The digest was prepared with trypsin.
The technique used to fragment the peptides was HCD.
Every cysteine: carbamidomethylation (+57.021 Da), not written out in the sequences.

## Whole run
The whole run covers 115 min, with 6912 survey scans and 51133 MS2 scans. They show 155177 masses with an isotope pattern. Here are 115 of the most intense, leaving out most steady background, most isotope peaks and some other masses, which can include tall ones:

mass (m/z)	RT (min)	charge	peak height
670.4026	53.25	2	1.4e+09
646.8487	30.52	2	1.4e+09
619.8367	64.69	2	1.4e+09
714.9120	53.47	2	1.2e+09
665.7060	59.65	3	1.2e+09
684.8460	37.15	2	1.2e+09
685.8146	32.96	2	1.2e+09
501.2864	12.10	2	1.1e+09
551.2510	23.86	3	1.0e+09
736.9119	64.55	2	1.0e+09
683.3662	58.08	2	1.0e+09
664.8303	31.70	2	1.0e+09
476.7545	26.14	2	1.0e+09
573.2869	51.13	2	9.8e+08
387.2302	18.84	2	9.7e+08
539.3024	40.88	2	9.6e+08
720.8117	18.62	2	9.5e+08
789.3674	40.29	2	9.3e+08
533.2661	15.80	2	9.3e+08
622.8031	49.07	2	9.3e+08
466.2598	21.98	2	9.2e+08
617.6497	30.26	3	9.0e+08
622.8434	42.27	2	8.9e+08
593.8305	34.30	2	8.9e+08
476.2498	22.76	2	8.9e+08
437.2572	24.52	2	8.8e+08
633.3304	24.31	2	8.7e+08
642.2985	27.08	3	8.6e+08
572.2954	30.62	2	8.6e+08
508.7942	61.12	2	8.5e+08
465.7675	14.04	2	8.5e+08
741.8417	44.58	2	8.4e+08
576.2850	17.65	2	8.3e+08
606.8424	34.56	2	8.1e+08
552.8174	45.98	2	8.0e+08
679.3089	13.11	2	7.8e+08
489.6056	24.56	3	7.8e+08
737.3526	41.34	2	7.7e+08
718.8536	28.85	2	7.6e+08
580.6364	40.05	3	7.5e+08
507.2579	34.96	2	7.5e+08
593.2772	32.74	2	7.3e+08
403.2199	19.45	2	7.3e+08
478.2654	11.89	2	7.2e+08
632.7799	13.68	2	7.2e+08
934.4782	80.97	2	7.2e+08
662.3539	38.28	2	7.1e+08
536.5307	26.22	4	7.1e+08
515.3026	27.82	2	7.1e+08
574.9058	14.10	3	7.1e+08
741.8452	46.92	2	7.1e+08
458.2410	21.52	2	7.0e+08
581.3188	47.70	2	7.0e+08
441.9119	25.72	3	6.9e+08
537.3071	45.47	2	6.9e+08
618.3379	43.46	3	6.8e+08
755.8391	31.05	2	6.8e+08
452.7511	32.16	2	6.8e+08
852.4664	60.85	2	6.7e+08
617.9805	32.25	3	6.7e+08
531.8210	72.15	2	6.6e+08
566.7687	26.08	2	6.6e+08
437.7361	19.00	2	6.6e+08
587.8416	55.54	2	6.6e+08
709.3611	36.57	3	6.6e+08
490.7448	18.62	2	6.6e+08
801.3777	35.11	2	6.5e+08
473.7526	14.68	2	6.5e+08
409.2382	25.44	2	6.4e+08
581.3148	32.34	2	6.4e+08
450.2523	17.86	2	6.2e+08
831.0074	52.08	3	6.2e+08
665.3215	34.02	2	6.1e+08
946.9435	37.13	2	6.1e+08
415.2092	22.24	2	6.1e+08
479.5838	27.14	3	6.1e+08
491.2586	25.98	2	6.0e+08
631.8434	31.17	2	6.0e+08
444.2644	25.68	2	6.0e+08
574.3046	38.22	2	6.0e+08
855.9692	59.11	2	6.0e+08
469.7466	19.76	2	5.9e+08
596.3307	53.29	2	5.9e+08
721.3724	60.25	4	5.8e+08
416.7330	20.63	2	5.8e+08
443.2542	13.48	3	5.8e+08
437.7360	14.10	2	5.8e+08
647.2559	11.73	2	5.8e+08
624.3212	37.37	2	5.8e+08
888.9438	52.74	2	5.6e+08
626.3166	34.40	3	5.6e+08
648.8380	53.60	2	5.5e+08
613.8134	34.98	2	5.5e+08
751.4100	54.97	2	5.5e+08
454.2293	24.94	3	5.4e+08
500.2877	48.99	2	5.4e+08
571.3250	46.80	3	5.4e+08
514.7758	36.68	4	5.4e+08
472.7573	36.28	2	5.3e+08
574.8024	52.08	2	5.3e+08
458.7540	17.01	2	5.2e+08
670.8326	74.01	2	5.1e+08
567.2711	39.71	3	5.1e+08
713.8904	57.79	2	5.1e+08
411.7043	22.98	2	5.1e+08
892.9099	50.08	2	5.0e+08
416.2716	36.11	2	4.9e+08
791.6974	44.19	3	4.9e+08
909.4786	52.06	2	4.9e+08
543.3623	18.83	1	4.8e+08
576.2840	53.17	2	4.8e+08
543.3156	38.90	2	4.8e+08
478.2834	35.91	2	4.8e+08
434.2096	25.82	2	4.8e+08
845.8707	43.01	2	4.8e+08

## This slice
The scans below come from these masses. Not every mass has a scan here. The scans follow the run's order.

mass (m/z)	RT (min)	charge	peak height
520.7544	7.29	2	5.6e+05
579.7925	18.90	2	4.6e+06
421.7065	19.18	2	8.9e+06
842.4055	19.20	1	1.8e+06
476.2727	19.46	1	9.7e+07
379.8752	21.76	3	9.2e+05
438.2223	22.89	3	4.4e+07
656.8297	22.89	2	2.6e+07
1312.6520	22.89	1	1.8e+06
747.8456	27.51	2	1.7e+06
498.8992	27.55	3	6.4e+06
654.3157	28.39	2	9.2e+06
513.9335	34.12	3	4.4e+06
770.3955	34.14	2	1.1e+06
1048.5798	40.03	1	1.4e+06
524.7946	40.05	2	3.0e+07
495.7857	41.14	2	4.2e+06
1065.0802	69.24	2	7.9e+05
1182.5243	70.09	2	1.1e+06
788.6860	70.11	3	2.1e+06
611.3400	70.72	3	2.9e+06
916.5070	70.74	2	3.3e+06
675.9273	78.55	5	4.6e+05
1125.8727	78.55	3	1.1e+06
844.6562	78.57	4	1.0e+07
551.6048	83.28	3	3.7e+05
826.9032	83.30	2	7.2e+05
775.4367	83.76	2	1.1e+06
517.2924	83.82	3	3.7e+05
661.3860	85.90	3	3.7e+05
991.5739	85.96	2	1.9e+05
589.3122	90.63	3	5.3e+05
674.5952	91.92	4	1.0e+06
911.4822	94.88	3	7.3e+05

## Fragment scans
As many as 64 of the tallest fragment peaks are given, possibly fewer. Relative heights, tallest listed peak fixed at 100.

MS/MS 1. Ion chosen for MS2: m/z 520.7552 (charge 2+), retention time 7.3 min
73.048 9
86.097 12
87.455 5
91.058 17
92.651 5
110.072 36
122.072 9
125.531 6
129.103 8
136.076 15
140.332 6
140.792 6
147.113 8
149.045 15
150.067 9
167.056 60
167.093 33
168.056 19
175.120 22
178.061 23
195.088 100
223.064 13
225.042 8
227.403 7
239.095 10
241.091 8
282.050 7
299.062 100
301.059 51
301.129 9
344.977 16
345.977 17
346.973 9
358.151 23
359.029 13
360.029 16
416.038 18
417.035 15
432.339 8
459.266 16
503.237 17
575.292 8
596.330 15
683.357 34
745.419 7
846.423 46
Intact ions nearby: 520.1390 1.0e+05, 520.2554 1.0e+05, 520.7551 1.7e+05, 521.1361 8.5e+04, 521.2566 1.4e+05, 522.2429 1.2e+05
Leading candidate: GHYSHGLNR
Assignment confidence: very strong
Alternatives: none in contention
Annotated peaks:
86.097 → imm(L/I)
110.072 → imm(H)
136.076 → imm(Y)
167.093 → a2+
175.120 → y1+
195.088 → b2+
358.151 → b3+
459.266 → y4+
596.330 → y5+
683.357 → y6+
846.423 → y7+

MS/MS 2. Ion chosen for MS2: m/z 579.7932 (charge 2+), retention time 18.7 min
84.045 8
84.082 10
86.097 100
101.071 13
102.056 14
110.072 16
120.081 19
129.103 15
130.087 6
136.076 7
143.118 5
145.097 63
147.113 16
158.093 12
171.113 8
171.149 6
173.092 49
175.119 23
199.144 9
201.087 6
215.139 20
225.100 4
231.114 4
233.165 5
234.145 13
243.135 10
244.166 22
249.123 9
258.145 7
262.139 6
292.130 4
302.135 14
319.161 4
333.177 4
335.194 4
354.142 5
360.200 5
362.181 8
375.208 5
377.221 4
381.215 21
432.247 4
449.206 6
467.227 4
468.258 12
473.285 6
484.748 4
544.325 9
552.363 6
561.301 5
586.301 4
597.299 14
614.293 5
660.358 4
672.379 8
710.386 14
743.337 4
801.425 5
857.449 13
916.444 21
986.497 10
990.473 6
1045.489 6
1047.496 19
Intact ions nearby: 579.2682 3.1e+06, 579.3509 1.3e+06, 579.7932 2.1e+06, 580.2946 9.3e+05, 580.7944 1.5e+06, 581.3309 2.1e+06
Leading candidate: TAEFLESHPK
Assignment confidence: very strong
Alternatives: none in contention
Annotated peaks:
84.045 → imm(E-H2O)
84.082 → imm(K-NH3)
86.097 → imm(L/I)
102.056 → imm(E)
110.072 → imm(H)
120.081 → imm(F)
129.103 → y1-H2O+
130.087 → y1-NH3+
145.097 → a2+
147.113 → y1+
173.092 → b2+
201.087 → AE internal
215.139 → LE-CO internal
225.100 → SH internal
243.135 → LE internal
244.166 → y2+
302.135 → b3+
354.142 → ESH internal
449.206 → b4+
467.227 → LESH internal
468.258 → y4+
484.748 → y8-H2O++
597.299 → y5+
710.386 → y6+
857.449 → y7+
986.497 → y8+

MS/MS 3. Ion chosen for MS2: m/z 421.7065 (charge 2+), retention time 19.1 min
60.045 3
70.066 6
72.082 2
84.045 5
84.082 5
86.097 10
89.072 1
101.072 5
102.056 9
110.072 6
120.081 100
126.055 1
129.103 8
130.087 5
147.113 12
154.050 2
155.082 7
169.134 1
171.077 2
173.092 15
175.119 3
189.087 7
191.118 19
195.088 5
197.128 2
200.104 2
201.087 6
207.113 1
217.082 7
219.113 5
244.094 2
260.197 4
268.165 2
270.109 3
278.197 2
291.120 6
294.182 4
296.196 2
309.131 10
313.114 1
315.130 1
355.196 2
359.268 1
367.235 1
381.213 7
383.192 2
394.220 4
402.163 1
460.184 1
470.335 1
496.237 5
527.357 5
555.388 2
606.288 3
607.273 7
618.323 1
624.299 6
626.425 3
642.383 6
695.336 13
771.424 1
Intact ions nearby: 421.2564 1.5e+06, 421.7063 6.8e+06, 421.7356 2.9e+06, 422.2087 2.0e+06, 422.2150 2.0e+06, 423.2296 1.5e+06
Leading candidate: FAQDSFK
Assignment confidence: very strong
Alternatives: none in contention
Annotated peaks:
60.045 → imm(S)
84.045 → imm(Q-NH3)
84.082 → imm(K-NH3)
101.072 → imm(Q)
120.081 → imm(F)
129.103 → y1-H2O+
130.087 → y1-NH3+
147.113 → y1+
191.118 → a2+
200.104 → AQ internal
219.113 → b2+
244.094 → QD internal
294.182 → y2+
315.130 → AQD internal
381.213 → y3+
402.163 → AQDS internal
496.237 → y4+
606.288 → y5-H2O+
607.273 → y5-NH3+
624.299 → y5+
695.336 → y6+
Probably co-isolated: AEDGPLLK (2+, m/z 421.74): b2+ 201.087, y2+ 260.197, y4+ 470.335, y5+ 527.357, y6+ 642.383, y7+ 771.424

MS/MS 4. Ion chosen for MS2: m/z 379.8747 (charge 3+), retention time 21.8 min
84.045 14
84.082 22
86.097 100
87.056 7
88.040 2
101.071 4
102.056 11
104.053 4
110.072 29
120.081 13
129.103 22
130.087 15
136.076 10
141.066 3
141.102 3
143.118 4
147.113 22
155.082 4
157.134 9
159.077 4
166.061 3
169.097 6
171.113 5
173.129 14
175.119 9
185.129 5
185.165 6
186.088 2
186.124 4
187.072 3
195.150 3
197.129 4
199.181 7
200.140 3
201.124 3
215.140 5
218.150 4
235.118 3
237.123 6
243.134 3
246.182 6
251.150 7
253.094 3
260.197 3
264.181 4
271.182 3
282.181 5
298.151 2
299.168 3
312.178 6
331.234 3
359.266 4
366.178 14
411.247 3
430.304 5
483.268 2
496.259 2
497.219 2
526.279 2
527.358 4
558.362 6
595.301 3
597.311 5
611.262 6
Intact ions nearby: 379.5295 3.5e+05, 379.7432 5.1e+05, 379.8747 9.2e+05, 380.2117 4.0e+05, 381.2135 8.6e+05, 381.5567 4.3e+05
Leading candidate: LHDMNPALVK
Assignment confidence: very strong
Alternatives: none in contention
Annotated peaks:
84.082 → imm(K-NH3)
86.097 → imm(L/I)
87.056 → imm(N)
88.040 → imm(D)
104.053 → imm(M)
110.072 → imm(H)
129.103 → y1-H2O+
130.087 → y1-NH3+
141.102 → PA-CO internal
147.113 → y1+
157.134 → AL-CO internal
169.097 → PA internal
185.129 → AL internal
246.182 → y2+
251.150 → b2+
253.094 → HD internal
264.181 → y5++
282.181 → PAL internal
359.266 → y3+
366.178 → b3+
430.304 → y4+
496.259 → b9++
497.219 → b4+
527.358 → y5+
611.262 → b5+

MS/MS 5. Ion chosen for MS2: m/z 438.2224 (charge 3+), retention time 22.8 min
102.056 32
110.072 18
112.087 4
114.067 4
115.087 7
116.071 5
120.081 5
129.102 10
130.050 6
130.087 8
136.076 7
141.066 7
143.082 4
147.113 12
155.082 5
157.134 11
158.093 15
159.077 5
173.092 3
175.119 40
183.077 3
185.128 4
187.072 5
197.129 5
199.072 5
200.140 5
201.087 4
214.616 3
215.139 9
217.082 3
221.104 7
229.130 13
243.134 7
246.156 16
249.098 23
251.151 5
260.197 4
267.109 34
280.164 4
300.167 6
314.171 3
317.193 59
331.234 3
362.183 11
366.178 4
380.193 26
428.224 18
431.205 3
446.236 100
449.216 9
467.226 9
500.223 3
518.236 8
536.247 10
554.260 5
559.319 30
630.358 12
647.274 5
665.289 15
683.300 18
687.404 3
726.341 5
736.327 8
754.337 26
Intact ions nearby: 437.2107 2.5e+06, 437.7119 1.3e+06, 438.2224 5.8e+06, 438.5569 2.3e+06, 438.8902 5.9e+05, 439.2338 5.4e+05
Leading candidate: EHLSSEALEAAR
Assignment confidence: very strong
Alternatives: none in contention
Annotated peaks:
102.056 → a1+
110.072 → imm(H)
112.087 → imm(R-NH3)
115.087 → AA-CO internal
143.082 → AA internal
157.134 → AL-CO internal
158.093 → y1-NH3+
173.092 → EA-CO internal
175.119 → y1+
183.077 → EA-H2O internal
185.128 → AL internal
199.072 → SE-H2O internal
201.087 → EA internal
214.616 → y4-H2O++
215.139 → LE-CO internal
217.082 → SE internal
229.130 → y2-NH3+
243.134 → LE internal
246.156 → y2+
249.098 → b2-H2O+
251.151 → HL internal
267.109 → b2+
280.164 → y5++
300.167 → y3-NH3+
314.171 → EAL internal
317.193 → y3+
362.183 → b3-H2O+
380.193 → b3+
428.224 → y4-H2O+
446.236 → y4+
449.216 → b4-H2O+
467.226 → b4+
536.247 → b5-H2O+
554.260 → b5+
559.319 → y5+
630.358 → y6+
665.289 → b6-H2O+
683.300 → b6+
726.341 → a7+
736.327 → b7-H2O+
754.337 → b7+

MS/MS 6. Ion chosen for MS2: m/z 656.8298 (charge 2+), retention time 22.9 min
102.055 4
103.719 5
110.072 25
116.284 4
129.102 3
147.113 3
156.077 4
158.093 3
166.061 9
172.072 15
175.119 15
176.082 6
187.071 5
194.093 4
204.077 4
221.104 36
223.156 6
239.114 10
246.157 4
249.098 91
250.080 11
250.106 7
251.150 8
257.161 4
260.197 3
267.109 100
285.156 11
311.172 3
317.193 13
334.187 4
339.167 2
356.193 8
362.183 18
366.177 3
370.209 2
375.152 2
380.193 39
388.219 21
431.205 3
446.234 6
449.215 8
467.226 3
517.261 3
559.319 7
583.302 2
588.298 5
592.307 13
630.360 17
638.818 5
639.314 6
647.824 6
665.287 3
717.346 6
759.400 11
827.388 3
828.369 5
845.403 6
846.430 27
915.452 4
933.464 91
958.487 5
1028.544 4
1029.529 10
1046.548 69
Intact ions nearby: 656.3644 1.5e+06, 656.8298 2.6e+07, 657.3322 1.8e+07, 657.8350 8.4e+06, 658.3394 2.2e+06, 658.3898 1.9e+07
Same neutral mass as scan 5, in a different charge state and at about the same time. Shared peaks include scan 5's b3+, b4+, y1+, y2+, y3+, y4+, y5+ and y6+.
Leading candidate: EHLSSEALEAAR
Assignment confidence: very strong
Alternatives: none in contention
Annotated peaks:
102.055 → a1+
110.072 → imm(H)
158.093 → y1-NH3+
175.119 → y1+
223.156 → HL-CO internal
239.114 → a2+
246.157 → y2+
249.098 → b2-H2O+
251.150 → HL internal
267.109 → b2+
317.193 → y3+
362.183 → b3-H2O+
375.152 → SSEA internal
380.193 → b3+
446.234 → y4+
449.215 → b4-H2O+
467.226 → b4+
559.319 → y5+
583.302 → y11-H2O++
592.307 → y11++
630.360 → y6+
647.824 → p-H2O++
665.287 → b6-H2O+
759.400 → y7+
846.430 → y8+
915.452 → y9-H2O+
933.464 → y9+
1028.544 → y10-H2O+
1029.529 → y10-NH3+
1046.548 → y10+

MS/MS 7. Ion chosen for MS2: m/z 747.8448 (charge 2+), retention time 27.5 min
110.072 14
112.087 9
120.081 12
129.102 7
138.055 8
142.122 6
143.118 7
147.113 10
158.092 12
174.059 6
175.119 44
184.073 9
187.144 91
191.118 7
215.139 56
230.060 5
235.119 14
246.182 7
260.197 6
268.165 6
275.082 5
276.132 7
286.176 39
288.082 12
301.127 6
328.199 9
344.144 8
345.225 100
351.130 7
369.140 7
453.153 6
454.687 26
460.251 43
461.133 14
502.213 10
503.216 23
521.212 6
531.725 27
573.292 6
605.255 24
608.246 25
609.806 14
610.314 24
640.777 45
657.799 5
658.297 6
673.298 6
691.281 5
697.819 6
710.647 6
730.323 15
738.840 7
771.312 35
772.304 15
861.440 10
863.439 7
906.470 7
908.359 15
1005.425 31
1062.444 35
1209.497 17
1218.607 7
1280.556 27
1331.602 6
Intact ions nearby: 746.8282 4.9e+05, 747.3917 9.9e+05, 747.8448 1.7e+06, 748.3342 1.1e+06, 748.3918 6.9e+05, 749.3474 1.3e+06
Leading candidate: TIAFGPHYSGCER
Assignment confidence: very strong
Alternatives: none in contention
Annotated peaks:
110.072 → imm(H)
112.087 → imm(R-NH3)
120.081 → imm(F)
158.092 → y1-NH3+
175.119 → y1+
187.144 → a2+
215.139 → b2+
235.119 → PH internal
268.165 → b3-H2O+
276.132 → AFG internal
286.176 → b3+
301.127 → HY internal
454.687 → y7++
503.216 → y8++
521.212 → y4+
531.725 → y9++
605.255 → y10++
608.246 → y5+
640.777 → y11++
738.840 → p-H2O++
771.312 → y6+
908.359 → y7+
1005.425 → y8+
1062.444 → y9+
1209.497 → y10+
1280.556 → y11+

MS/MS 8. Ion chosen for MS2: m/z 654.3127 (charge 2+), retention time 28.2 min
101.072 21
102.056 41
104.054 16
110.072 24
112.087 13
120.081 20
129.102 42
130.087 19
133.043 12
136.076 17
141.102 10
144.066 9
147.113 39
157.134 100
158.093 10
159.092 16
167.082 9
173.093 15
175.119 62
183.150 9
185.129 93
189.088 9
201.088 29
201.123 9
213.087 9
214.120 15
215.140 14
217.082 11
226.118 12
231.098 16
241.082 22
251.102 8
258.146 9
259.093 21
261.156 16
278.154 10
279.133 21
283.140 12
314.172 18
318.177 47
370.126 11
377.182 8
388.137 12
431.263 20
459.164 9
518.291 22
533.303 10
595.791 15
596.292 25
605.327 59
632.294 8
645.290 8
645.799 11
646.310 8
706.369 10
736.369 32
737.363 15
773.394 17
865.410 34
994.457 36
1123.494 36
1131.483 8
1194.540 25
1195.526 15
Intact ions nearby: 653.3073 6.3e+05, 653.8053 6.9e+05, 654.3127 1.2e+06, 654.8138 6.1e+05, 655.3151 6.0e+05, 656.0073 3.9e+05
Leading candidate: LAEEEMSSLGNK
Assignment confidence: very strong
Alternatives: none in contention
Annotated peaks:
102.056 → imm(E)
104.054 → imm(M)
129.102 → y1-H2O+
130.087 → y1-NH3+
147.113 → y1+
157.134 → a2+
173.093 → AE-CO internal
185.129 → b2+
201.088 → AE internal
201.123 → SL internal
231.098 → EE-CO internal
241.082 → EE-H2O internal
258.146 → SLG internal
259.093 → EE internal
261.156 → y2+
314.172 → b3+
318.177 → y3+
370.126 → EEE-H2O internal
388.137 → EEE internal
431.263 → y4+
518.291 → y5+
605.327 → y6+
645.799 → p-NH3++
736.369 → y7+
865.410 → y8+
994.457 → y9+
1123.494 → y10+
1194.540 → y11+

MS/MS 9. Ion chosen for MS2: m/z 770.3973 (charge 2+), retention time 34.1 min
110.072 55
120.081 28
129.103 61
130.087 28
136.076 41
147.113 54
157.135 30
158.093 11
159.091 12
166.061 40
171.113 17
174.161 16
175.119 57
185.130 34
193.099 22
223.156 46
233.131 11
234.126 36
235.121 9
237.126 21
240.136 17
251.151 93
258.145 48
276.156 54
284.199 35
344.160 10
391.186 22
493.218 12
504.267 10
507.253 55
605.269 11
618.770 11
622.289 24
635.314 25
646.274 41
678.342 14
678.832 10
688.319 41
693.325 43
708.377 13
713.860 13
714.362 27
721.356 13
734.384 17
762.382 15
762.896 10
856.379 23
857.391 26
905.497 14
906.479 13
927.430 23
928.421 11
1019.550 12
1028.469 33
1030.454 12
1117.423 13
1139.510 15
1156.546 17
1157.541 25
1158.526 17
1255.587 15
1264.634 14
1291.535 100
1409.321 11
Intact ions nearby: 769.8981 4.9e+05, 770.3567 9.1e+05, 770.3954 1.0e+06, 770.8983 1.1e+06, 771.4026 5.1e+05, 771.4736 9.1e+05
Leading candidate: IAAGENHLVMLDEK
Assignment confidence: very strong
Alternatives: none in contention
Annotated peaks:
110.072 → imm(H)
129.103 → y1-H2O+
130.087 → y1-NH3+
147.113 → y1+
157.135 → a2+
185.130 → b2+
258.145 → y2-H2O+
276.156 → y2+
391.186 → y3+
504.267 → y4+
635.314 → y5+
678.342 → y12++
693.325 → b7+
713.860 → y13++
734.384 → y6+
905.497 → b9+
1264.634 → b12+

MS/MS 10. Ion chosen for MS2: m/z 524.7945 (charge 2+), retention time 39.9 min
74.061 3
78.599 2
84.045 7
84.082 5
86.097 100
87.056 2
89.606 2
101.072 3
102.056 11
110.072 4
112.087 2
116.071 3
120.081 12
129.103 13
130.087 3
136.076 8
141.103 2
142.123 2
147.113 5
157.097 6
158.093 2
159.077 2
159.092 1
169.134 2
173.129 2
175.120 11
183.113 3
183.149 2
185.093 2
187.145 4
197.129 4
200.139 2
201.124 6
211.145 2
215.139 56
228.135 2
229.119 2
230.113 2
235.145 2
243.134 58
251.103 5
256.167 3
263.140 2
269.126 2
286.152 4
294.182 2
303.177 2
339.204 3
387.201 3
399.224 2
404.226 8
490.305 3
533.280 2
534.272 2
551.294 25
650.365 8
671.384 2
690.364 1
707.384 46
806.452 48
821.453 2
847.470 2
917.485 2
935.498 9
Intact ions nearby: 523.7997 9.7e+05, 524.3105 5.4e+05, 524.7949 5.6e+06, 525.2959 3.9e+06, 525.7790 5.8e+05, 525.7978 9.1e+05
Leading candidate: LEVGVFTQR
Assignment confidence: very strong
Alternatives: none in contention
Annotated peaks:
74.061 → imm(T)
84.045 → imm(E-H2O)
86.097 → imm(L/I)
101.072 → imm(Q)
102.056 → imm(E)
112.087 → imm(R-NH3)
120.081 → imm(F)
129.103 → VG-CO internal
157.097 → VG internal
158.093 → y1-NH3+
175.120 → y1+
201.124 → EV-CO internal
215.139 → a2+
229.119 → EV internal
230.113 → TQ internal
243.134 → b2+
256.167 → VGV internal
286.152 → y2-NH3+
303.177 → y2+
387.201 → y3-NH3+
399.224 → b4+
404.226 → y3+
533.280 → y4-H2O+
534.272 → y4-NH3+
551.294 → y4+
650.365 → y5+
690.364 → y6-NH3+
707.384 → y6+
806.452 → y7+
917.485 → y8-H2O+
935.498 → y8+

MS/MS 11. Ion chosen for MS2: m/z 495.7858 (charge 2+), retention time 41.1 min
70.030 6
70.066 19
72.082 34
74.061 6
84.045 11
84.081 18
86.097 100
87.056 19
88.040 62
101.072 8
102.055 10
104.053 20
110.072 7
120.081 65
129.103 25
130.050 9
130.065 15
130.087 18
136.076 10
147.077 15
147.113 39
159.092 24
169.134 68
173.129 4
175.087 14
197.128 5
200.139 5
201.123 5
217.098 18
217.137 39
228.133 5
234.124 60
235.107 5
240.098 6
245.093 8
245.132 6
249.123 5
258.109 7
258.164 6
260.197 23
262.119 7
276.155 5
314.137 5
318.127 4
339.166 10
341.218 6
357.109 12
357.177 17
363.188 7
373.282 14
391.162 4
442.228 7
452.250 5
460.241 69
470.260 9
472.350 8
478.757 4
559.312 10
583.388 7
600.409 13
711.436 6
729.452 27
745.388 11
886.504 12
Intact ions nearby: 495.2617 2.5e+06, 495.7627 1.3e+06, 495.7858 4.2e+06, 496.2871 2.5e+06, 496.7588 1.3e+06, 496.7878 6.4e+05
Leading candidate: NFELNLLK
Assignment confidence: very strong
Alternatives: none in contention
Annotated peaks:
84.045 → imm(E-H2O)
84.081 → imm(K-NH3)
86.097 → imm(L/I)
87.056 → a1+
102.055 → imm(E)
120.081 → imm(F)
129.103 → y1-H2O+
130.087 → y1-NH3+
147.113 → y1+
234.124 → a2+
245.093 → b2-NH3+
260.197 → y2+
262.119 → b2+
339.166 → ELN-H2O internal
341.218 → LNL internal
357.177 → ELN internal
373.282 → y3+
391.162 → b3+
470.260 → ELNL internal
583.388 → y5-NH3+
600.409 → y5+
711.436 → y6-H2O+
729.452 → y6+
Probably co-isolated: LMWVPSEK (2+, m/z 495.26): b2+ 245.132, y2+ 276.155, y3+ 363.188, y4+ 460.241, y5+ 559.312, y6+ 745.388

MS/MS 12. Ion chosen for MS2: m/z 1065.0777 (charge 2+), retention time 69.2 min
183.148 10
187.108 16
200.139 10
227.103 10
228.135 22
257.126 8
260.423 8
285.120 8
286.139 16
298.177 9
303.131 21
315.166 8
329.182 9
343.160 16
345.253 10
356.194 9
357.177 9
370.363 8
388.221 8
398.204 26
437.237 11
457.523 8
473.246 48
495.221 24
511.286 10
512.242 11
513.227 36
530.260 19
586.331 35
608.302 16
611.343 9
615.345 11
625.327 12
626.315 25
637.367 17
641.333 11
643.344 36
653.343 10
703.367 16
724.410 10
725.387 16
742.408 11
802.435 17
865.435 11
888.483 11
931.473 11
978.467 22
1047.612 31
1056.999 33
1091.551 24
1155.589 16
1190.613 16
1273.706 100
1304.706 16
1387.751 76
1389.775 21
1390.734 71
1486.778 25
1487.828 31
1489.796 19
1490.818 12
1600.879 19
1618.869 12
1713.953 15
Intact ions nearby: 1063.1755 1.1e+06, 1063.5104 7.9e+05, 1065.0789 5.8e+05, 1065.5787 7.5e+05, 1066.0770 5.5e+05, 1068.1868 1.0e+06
Leading candidate: SGGTLNLVNPEPISLYEVVK
Assignment confidence: strong
Alternatives: none in contention
Annotated peaks:
285.120 → b4-H2O+
298.177 → PIS internal
303.131 → b4+
329.182 → TLN internal
345.253 → y3+
398.204 → b5-H2O+
512.242 → b6-H2O+
513.227 → b6-NH3+
530.260 → b6+
615.345 → a7+
625.327 → b7-H2O+
626.315 → b7-NH3+
637.367 → y5+
643.344 → b7+
703.367 → PISLYE internal
724.410 → b8-H2O+
725.387 → b8-NH3+
742.408 → b8+
1047.612 → y9+
1273.706 → y11+
1387.751 → y12+
1713.953 → y15+

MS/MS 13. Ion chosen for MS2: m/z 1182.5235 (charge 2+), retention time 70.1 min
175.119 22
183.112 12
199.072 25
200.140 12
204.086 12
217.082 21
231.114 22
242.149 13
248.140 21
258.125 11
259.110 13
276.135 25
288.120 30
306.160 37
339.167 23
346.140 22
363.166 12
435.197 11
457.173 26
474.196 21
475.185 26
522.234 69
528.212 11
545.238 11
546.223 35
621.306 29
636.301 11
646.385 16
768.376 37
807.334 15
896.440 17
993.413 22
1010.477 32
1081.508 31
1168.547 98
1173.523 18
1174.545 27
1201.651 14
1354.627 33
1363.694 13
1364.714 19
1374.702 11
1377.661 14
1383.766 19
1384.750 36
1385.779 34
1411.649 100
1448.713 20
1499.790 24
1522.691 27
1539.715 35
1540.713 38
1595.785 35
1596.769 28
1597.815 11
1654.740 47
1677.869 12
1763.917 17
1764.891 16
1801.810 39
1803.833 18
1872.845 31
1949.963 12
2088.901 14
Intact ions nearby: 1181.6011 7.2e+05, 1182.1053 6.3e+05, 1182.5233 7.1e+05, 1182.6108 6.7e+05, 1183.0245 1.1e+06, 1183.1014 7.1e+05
Leading candidate: QFSEAFDQGWSANQFVSEMR
Assignment confidence: very strong
Alternatives: none in contention
Annotated peaks:
175.119 → y1+
199.072 → SE-H2O internal
217.082 → SE internal
248.140 → a2+
258.125 → b2-H2O+
259.110 → b2-NH3+
276.135 → b2+
288.120 → SEA internal
306.160 → y2+
346.140 → b3-NH3+
363.166 → b3+
435.197 → y3+
474.196 → b4-H2O+
475.185 → b4-NH3+
522.234 → y4+
545.238 → b5-H2O+
546.223 → b5-NH3+
621.306 → y5+
768.376 → y6+
807.334 → b7-H2O+
896.440 → y7+
993.413 → b9-NH3+
1010.477 → y8+
1081.508 → y9+
1168.547 → y10+
1173.523 → p-H2O++
1354.627 → y11+
1411.649 → y12+
1522.691 → y13-NH3+
1539.715 → y13+
1540.713 → y13+ 13C
1654.740 → y14+
1801.810 → y15+
1872.845 → y16+
2088.901 → y18+

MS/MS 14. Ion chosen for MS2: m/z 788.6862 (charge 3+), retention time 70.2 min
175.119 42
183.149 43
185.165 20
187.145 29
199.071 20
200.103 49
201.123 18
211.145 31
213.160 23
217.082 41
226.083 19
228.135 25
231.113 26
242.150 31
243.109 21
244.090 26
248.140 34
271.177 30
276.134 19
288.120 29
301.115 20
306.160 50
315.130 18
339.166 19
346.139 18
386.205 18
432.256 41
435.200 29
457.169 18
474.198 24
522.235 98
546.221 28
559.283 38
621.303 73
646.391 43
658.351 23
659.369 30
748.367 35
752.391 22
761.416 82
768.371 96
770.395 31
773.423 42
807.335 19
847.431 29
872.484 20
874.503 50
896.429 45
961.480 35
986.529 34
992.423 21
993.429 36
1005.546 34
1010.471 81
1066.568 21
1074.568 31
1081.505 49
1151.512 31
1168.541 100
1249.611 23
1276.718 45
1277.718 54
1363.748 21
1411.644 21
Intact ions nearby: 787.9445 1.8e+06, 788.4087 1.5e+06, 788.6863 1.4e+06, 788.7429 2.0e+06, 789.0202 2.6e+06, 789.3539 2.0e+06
Same neutral mass as scan 13, in a different charge state and at about the same time. Recurring here: scan 13's y4+, y5+, y6+, y7+, y8+, y9+, y10+ and y12+.
Leading candidate: QFSEAFDQGWSANQFVSEMR
Assignment confidence: very strong
Alternatives: none in contention
Annotated peaks:
175.119 → y1+
199.071 → SE-H2O internal
217.082 → SE internal
243.109 → NQ internal
248.140 → a2+
276.134 → b2+
288.120 → SEA internal
301.115 → DQG internal
306.160 → y2+
346.139 → b3-NH3+
435.200 → y3+
474.198 → b4-H2O+
522.235 → y4+
546.221 → b5-NH3+
621.303 → y5+
768.371 → y6+
807.335 → b7-H2O+
896.429 → y7+
1010.471 → y8+
1081.505 → y9+
1151.512 → y10-NH3+
1168.541 → y10+
1411.644 → y12+
Probably co-isolated: QVQVDTVFAQDEMIDTIGVTR (3+, m/z 789.07): b2+ 228.135, y4+ 432.256, y6+ 646.391, y7+ 761.416, y8+ 874.503, y9+ 1005.546, y11+ 1249.611

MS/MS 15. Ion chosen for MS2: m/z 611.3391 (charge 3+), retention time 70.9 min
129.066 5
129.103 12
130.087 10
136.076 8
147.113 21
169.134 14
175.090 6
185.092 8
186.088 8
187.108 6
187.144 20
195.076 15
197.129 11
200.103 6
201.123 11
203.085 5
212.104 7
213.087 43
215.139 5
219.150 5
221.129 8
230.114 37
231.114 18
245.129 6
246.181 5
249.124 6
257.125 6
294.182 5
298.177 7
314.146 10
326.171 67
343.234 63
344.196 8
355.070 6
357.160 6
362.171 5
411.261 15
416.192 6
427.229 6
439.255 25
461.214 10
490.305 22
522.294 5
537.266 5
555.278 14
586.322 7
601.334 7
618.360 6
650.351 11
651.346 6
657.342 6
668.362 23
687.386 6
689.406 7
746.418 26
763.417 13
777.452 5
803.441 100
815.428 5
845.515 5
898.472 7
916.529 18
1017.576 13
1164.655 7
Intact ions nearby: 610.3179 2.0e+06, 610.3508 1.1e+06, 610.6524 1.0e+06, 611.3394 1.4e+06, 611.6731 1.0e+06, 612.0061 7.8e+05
Leading candidate: TQPDLIFTIGGAQFPVK
Assignment confidence: very strong
Alternatives: none in contention
Annotated peaks:
129.066 → GA internal
129.103 → y1-H2O+
130.087 → y1-NH3+
147.113 → y1+
169.134 → PV-CO internal
186.088 → GGA internal
187.144 → TI-CO internal
197.129 → PV internal
200.103 → AQ internal
212.104 → b2-H2O+
213.087 → b2-NH3+
215.139 → TI internal
221.129 → FT-CO internal
230.114 → b2+
231.114 → FT-H2O internal
245.129 → FP internal
246.181 → y2+
249.124 → FT internal
257.125 → GAQ internal
314.146 → GGAQ internal
326.171 → PDL internal
343.234 → y3+
344.196 → FPV internal
439.255 → PDLI internal
490.305 → y4+
537.266 → b5-H2O+
555.278 → b5+
586.322 → PDLIF internal
601.334 → y5-NH3+
618.360 → y5+
650.351 → b6-H2O+
668.362 → b6+
687.386 → y13-NH3++
689.406 → y6+
746.418 → y7+
803.441 → y8+
815.428 → b7+
898.472 → b8-H2O+
916.529 → y9+
1017.576 → y10+
1164.655 → y11+

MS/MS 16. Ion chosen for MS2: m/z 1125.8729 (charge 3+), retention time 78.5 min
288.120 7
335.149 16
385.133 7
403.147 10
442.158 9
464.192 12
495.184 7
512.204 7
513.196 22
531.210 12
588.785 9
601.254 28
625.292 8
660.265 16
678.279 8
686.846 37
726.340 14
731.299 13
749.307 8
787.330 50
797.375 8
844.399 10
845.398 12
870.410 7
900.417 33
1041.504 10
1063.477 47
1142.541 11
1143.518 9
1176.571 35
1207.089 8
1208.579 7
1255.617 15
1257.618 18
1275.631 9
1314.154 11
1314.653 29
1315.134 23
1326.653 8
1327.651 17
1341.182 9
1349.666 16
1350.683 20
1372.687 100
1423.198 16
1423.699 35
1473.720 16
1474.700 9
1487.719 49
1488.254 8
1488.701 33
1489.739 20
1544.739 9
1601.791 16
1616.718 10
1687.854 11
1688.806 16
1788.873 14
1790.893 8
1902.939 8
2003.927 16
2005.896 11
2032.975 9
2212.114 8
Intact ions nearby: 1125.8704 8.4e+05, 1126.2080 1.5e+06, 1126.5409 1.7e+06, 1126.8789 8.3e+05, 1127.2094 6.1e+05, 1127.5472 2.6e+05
Leading candidate: TGEDGAFALTGSTHELTSIDPVLYIWHECR
Assignment confidence: very strong
Alternatives: none in contention
Annotated peaks:
288.120 → b3+
335.149 → y2+
385.133 → b4-H2O+
403.147 → b4+
442.158 → b5-H2O+
464.192 → y3+
513.196 → b6-H2O+
531.210 → b6+
588.785 → y8++
601.254 → y4+
660.265 → b7-H2O+
678.279 → b7+
686.846 → y10++
731.299 → b8-H2O+
749.307 → b8+
787.330 → y5+
844.399 → b9-H2O+
900.417 → y6+
1063.477 → y7+
1176.571 → y8+
1207.089 → y20++
1257.618 → y21++
1275.631 → y9+
1314.154 → y22++
1314.653 → y22++ 13C
1349.666 → y23++
1372.687 → y10+
1423.198 → y24++
1423.699 → y24++ 13C
1487.719 → y11+
1544.739 → y27++
1687.854 → y13+
1688.806 → b17+
1788.873 → y14+
2003.927 → b20+

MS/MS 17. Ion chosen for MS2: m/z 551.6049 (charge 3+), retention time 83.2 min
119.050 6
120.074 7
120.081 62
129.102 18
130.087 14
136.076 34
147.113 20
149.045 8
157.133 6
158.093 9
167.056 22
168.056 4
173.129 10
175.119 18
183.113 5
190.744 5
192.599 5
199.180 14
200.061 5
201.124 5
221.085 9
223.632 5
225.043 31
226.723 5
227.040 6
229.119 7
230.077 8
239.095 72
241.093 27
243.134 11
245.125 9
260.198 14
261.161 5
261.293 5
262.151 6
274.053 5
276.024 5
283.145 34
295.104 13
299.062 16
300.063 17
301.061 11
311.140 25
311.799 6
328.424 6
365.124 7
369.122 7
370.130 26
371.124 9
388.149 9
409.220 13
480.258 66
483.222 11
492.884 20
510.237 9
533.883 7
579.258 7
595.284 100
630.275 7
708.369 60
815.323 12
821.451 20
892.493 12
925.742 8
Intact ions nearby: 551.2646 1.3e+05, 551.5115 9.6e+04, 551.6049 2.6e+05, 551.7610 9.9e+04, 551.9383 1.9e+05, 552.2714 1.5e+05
Leading candidate: NDGTIEMALLDAFSR
Assignment confidence: very strong
Alternatives: none in contention
Annotated peaks:
120.081 → imm(F)
158.093 → y1-NH3+
175.119 → y1+
201.124 → LD-CO internal
229.119 → LD internal
230.077 → b2+
243.134 → IE internal
245.125 → y2-NH3+
262.151 → y2+
371.124 → b4-NH3+
388.149 → b4+
409.220 → y3+
480.258 → y4+
483.222 → b5-H2O+
595.284 → y5+
630.275 → b6+
708.369 → y6+
815.323 → b8-NH3+
821.451 → y7+
892.493 → y8+

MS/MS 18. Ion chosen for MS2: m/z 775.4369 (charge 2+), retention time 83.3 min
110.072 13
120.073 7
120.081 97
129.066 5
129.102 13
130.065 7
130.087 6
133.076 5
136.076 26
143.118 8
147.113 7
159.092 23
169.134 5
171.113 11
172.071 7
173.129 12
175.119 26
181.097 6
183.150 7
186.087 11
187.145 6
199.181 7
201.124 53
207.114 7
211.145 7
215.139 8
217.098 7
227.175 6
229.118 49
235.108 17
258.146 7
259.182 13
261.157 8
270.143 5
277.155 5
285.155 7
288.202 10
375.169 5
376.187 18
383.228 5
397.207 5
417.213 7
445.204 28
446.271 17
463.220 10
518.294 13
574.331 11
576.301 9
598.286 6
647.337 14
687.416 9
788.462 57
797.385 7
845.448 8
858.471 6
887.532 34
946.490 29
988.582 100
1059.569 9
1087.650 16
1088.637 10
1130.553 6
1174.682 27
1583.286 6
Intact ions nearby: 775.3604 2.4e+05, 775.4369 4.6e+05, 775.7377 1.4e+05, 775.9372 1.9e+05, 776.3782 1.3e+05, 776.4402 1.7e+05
Leading candidate: DLFSVTVTLQSLAR
Assignment confidence: very strong
Alternatives: none in contention
Annotated peaks:
120.081 → imm(F)
175.119 → y1+
187.145 → TL-CO internal
201.124 → a2+
207.114 → FS-CO internal
215.139 → TL internal
217.098 → FS-H2O internal
229.118 → b2+
235.108 → FS internal
376.187 → b3+
445.204 → b4-H2O+
446.271 → y4+
463.220 → b4+
574.331 → y5+
687.416 → y6+
788.462 → y7+
845.448 → b8-H2O+
887.532 → y8+
988.582 → y9+
1087.650 → y10+
1174.682 → y11+

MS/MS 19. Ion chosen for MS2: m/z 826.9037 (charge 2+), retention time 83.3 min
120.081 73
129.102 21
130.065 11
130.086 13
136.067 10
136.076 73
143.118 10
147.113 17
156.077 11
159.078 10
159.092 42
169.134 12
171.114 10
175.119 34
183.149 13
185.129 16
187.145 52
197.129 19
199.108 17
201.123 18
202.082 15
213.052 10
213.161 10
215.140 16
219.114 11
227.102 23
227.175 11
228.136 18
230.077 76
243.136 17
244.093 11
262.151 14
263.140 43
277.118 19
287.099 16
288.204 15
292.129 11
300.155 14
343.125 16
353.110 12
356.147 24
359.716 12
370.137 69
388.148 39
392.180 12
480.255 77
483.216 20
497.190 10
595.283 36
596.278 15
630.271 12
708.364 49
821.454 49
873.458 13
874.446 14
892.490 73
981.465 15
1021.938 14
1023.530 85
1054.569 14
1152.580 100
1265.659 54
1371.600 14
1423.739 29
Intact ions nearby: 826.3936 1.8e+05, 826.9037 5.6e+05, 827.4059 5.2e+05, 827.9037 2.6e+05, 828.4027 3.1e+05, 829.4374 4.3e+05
The same neutral mass as scan 17, in a different charge state and at about the same time. Recurring here: that scan's b6+, y1+, y2+, y4+, y5+, y6+, y7+ and y8+.
Leading candidate: NDGTIEMALLDAFSR
Assignment confidence: very strong
Alternatives: none in contention
Annotated peaks:
120.081 → imm(F)
159.078 → GT internal
175.119 → y1+
185.129 → AL internal
187.145 → TI-CO internal
197.129 → TI-H2O internal
202.082 → a2+
213.052 → b2-NH3+
215.140 → TI internal
219.114 → AF internal
227.175 → LL internal
230.077 → b2+
243.136 → IE internal
262.151 → y2+
287.099 → b3+
300.155 → LDA internal
370.137 → b4-H2O+
388.148 → b4+
480.255 → y4+
483.216 → b5-H2O+
595.283 → y5+
630.271 → b6+
708.364 → y6+
821.454 → y7+
892.490 → y8+
1023.530 → y9+
1152.580 → y10+
1265.659 → y11+
1423.739 → y13+

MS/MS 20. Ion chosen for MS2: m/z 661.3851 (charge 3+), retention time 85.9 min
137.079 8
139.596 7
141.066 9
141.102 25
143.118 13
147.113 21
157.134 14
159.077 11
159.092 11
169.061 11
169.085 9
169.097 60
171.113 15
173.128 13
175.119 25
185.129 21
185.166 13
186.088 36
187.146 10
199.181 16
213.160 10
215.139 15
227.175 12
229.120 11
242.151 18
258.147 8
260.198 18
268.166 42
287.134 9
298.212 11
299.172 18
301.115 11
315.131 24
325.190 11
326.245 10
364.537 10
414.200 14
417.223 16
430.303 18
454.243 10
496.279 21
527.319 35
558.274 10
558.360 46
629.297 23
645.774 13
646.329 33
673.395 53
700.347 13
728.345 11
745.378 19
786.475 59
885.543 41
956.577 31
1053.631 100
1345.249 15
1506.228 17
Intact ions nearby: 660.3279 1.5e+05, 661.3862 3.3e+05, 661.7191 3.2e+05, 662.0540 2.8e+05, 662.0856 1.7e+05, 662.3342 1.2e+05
Leading candidate: ANEFLAVALPAVIDQGILK
Assignment confidence: very strong
Alternatives: none in contention
Annotated peaks:
141.102 → PA-CO internal
143.118 → AV-CO internal
147.113 → y1+
157.134 → LA-CO internal
169.061 → b2-NH3+
169.097 → PA internal
171.113 → AV internal
185.129 → LA internal
185.166 → VI-CO internal
186.088 → b2+
187.146 → y3++
199.181 → IL-CO internal
213.160 → VI internal
227.175 → IL internal
229.120 → ID internal
242.151 → AVA internal
260.198 → y2+
268.166 → PAV internal
287.134 → a3+
299.172 → QGI internal
301.115 → DQG internal
315.131 → b3+
414.200 → IDQG internal
430.303 → y4+
496.279 → PAVID internal
527.319 → y10++
558.360 → y5+
629.297 → b6-NH3+
646.329 → b6+
673.395 → y6+
786.475 → y7+
885.543 → y8+
956.577 → y9+
1053.631 → y10+

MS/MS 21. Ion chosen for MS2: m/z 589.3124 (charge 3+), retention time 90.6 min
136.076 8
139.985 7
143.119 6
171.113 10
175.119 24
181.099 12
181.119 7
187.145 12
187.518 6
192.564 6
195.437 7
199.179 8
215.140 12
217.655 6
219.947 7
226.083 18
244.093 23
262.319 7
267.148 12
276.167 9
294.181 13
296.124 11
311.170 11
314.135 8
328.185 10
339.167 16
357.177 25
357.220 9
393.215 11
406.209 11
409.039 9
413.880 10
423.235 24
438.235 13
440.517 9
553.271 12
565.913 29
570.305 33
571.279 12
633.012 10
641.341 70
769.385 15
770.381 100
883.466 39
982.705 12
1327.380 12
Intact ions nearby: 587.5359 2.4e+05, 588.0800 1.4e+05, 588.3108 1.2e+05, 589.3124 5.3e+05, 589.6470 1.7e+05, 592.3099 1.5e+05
Leading candidate: ENIVDPTLIEAFFTR with an M+1 precursor
Assignment confidence: very strong
Alternatives: none in contention
Annotated peaks:
175.119 → y1+
187.145 → TL-CO internal
215.140 → TL internal
226.083 → b2-H2O+
244.093 → b2+
276.167 → y2+
296.124 → DPT-H2O internal
314.135 → DPT internal
328.185 → IVD internal
339.167 → b3-H2O+
357.177 → b3+
406.209 → y3-NH3+
423.235 → y3+
438.235 → b4-H2O+
570.305 → y4+
571.279 → b5+
641.341 → y5+
770.381 → y6+
883.466 → y7+

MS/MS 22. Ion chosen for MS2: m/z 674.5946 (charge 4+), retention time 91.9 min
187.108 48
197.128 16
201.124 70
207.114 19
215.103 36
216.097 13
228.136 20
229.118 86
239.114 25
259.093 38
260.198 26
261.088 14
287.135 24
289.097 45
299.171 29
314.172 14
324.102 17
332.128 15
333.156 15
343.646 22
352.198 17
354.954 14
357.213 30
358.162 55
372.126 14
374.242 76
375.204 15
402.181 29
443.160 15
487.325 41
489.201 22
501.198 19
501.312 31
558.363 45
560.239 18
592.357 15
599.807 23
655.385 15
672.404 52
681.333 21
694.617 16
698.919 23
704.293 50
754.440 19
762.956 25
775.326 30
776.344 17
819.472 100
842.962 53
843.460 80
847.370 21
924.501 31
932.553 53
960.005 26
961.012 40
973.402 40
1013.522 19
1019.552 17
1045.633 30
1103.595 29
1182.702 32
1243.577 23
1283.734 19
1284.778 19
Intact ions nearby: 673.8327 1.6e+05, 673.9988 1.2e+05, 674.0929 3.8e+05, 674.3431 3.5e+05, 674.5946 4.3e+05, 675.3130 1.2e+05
Leading candidate: VEEMASGAAYCQLTHLLFNAINLK with an M+2 precursor
Assignment confidence: very strong
Alternatives: none in contention
Annotated peaks:
201.124 → a2+
216.097 → ASG internal
228.136 → IN internal
229.118 → b2+
239.114 → TH internal
259.093 → EE internal
260.198 → y2+
261.088 → EM internal
287.135 → ASGA internal
289.097 → CQ internal
299.171 → NAI internal
324.102 → YC internal
332.128 → EMA internal
333.156 → FNA internal
352.198 → LTH internal
357.213 → y3-NH3+
358.162 → b3+
374.242 → y3+
375.204 → LFN internal
402.181 → CQL internal
487.325 → y4+
489.201 → b4+
558.363 → y5+
560.239 → b5+
655.385 → y6-NH3+
672.404 → y6+
698.919 → y12++
704.293 → b7+
754.440 → y13-NH3++
762.956 → y13++
775.326 → b8+
819.472 → y7+
842.962 → y14++
843.460 → y14++ 13C
924.501 → y15++
932.553 → y8+
960.005 → y16++
1045.633 → y9+
1182.702 → y10+
1283.734 → y11+

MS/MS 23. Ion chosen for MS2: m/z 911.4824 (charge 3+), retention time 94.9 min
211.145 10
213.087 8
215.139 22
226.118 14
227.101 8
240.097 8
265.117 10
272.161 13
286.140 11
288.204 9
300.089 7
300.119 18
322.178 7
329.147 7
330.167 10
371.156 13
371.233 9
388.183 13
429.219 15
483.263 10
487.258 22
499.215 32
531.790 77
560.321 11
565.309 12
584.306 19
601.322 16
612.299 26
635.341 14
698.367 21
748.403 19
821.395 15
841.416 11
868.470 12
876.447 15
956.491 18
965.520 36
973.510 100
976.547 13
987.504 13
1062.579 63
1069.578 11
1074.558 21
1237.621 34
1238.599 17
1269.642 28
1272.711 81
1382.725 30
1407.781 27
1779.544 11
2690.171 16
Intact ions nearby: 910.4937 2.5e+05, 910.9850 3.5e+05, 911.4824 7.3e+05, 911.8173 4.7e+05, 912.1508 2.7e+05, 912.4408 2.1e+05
Leading candidate: TIDVTAFAHLAELIYTPQFSPEIR
Assignment confidence: very strong
Alternatives: none in contention
Annotated peaks:
215.139 → b2+
272.161 → VTA internal
288.204 → y2+
330.167 → b3+
487.258 → y8++
584.306 → y5-NH3+
601.322 → b6+
748.403 → y6+
876.447 → y7+
956.491 → b9+
973.510 → y8+
1069.578 → b10+
1074.558 → y9+
1237.621 → y10+
1269.642 → b12+
1382.725 → b13+

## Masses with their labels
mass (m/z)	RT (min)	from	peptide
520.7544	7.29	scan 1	GHYSHGLNR
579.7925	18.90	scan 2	TAEFLESHPK
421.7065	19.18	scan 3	FAQDSFK
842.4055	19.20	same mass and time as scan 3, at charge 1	FAQDSFK
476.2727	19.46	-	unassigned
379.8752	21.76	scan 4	LHDMNPALVK
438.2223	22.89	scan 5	EHLSSEALEAAR
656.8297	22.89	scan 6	EHLSSEALEAAR
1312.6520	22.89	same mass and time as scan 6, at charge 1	EHLSSEALEAAR
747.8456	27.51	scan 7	TIAFGPHYSGCER
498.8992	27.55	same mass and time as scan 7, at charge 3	TIAFGPHYSGCER
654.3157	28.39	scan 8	LAEEEMSSLGNK
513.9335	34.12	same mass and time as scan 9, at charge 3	IAAGENHLVMLDEK
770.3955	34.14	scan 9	IAAGENHLVMLDEK
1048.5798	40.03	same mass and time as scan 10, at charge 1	LEVGVFTQR
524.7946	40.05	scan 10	LEVGVFTQR
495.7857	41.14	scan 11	NFELNLLK
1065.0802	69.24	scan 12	SGGTLNLVNPEPISLYEVVK
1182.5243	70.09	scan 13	QFSEAFDQGWSANQFVSEMR
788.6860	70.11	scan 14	QFSEAFDQGWSANQFVSEMR
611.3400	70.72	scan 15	TQPDLIFTIGGAQFPVK
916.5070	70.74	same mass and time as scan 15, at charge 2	TQPDLIFTIGGAQFPVK
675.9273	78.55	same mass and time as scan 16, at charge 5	TGEDGAFALTGSTHELTSIDPVLYIWHECR
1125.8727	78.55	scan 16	TGEDGAFALTGSTHELTSIDPVLYIWHECR
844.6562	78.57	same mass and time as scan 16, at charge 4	TGEDGAFALTGSTHELTSIDPVLYIWHECR
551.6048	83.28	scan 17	NDGTIEMALLDAFSR
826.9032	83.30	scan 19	NDGTIEMALLDAFSR
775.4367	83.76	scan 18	DLFSVTVTLQSLAR
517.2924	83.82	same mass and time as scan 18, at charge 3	DLFSVTVTLQSLAR
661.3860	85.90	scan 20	ANEFLAVALPAVIDQGILK
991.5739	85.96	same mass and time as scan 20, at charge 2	ANEFLAVALPAVIDQGILK
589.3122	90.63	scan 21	ENIVDPTLIEAFFTR with an M+1 precursor
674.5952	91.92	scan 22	VEEMASGAAYCQLTHLLFNAINLK with an M+2 precursor
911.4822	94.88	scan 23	TIDVTAFAHLAELIYTPQFSPEIR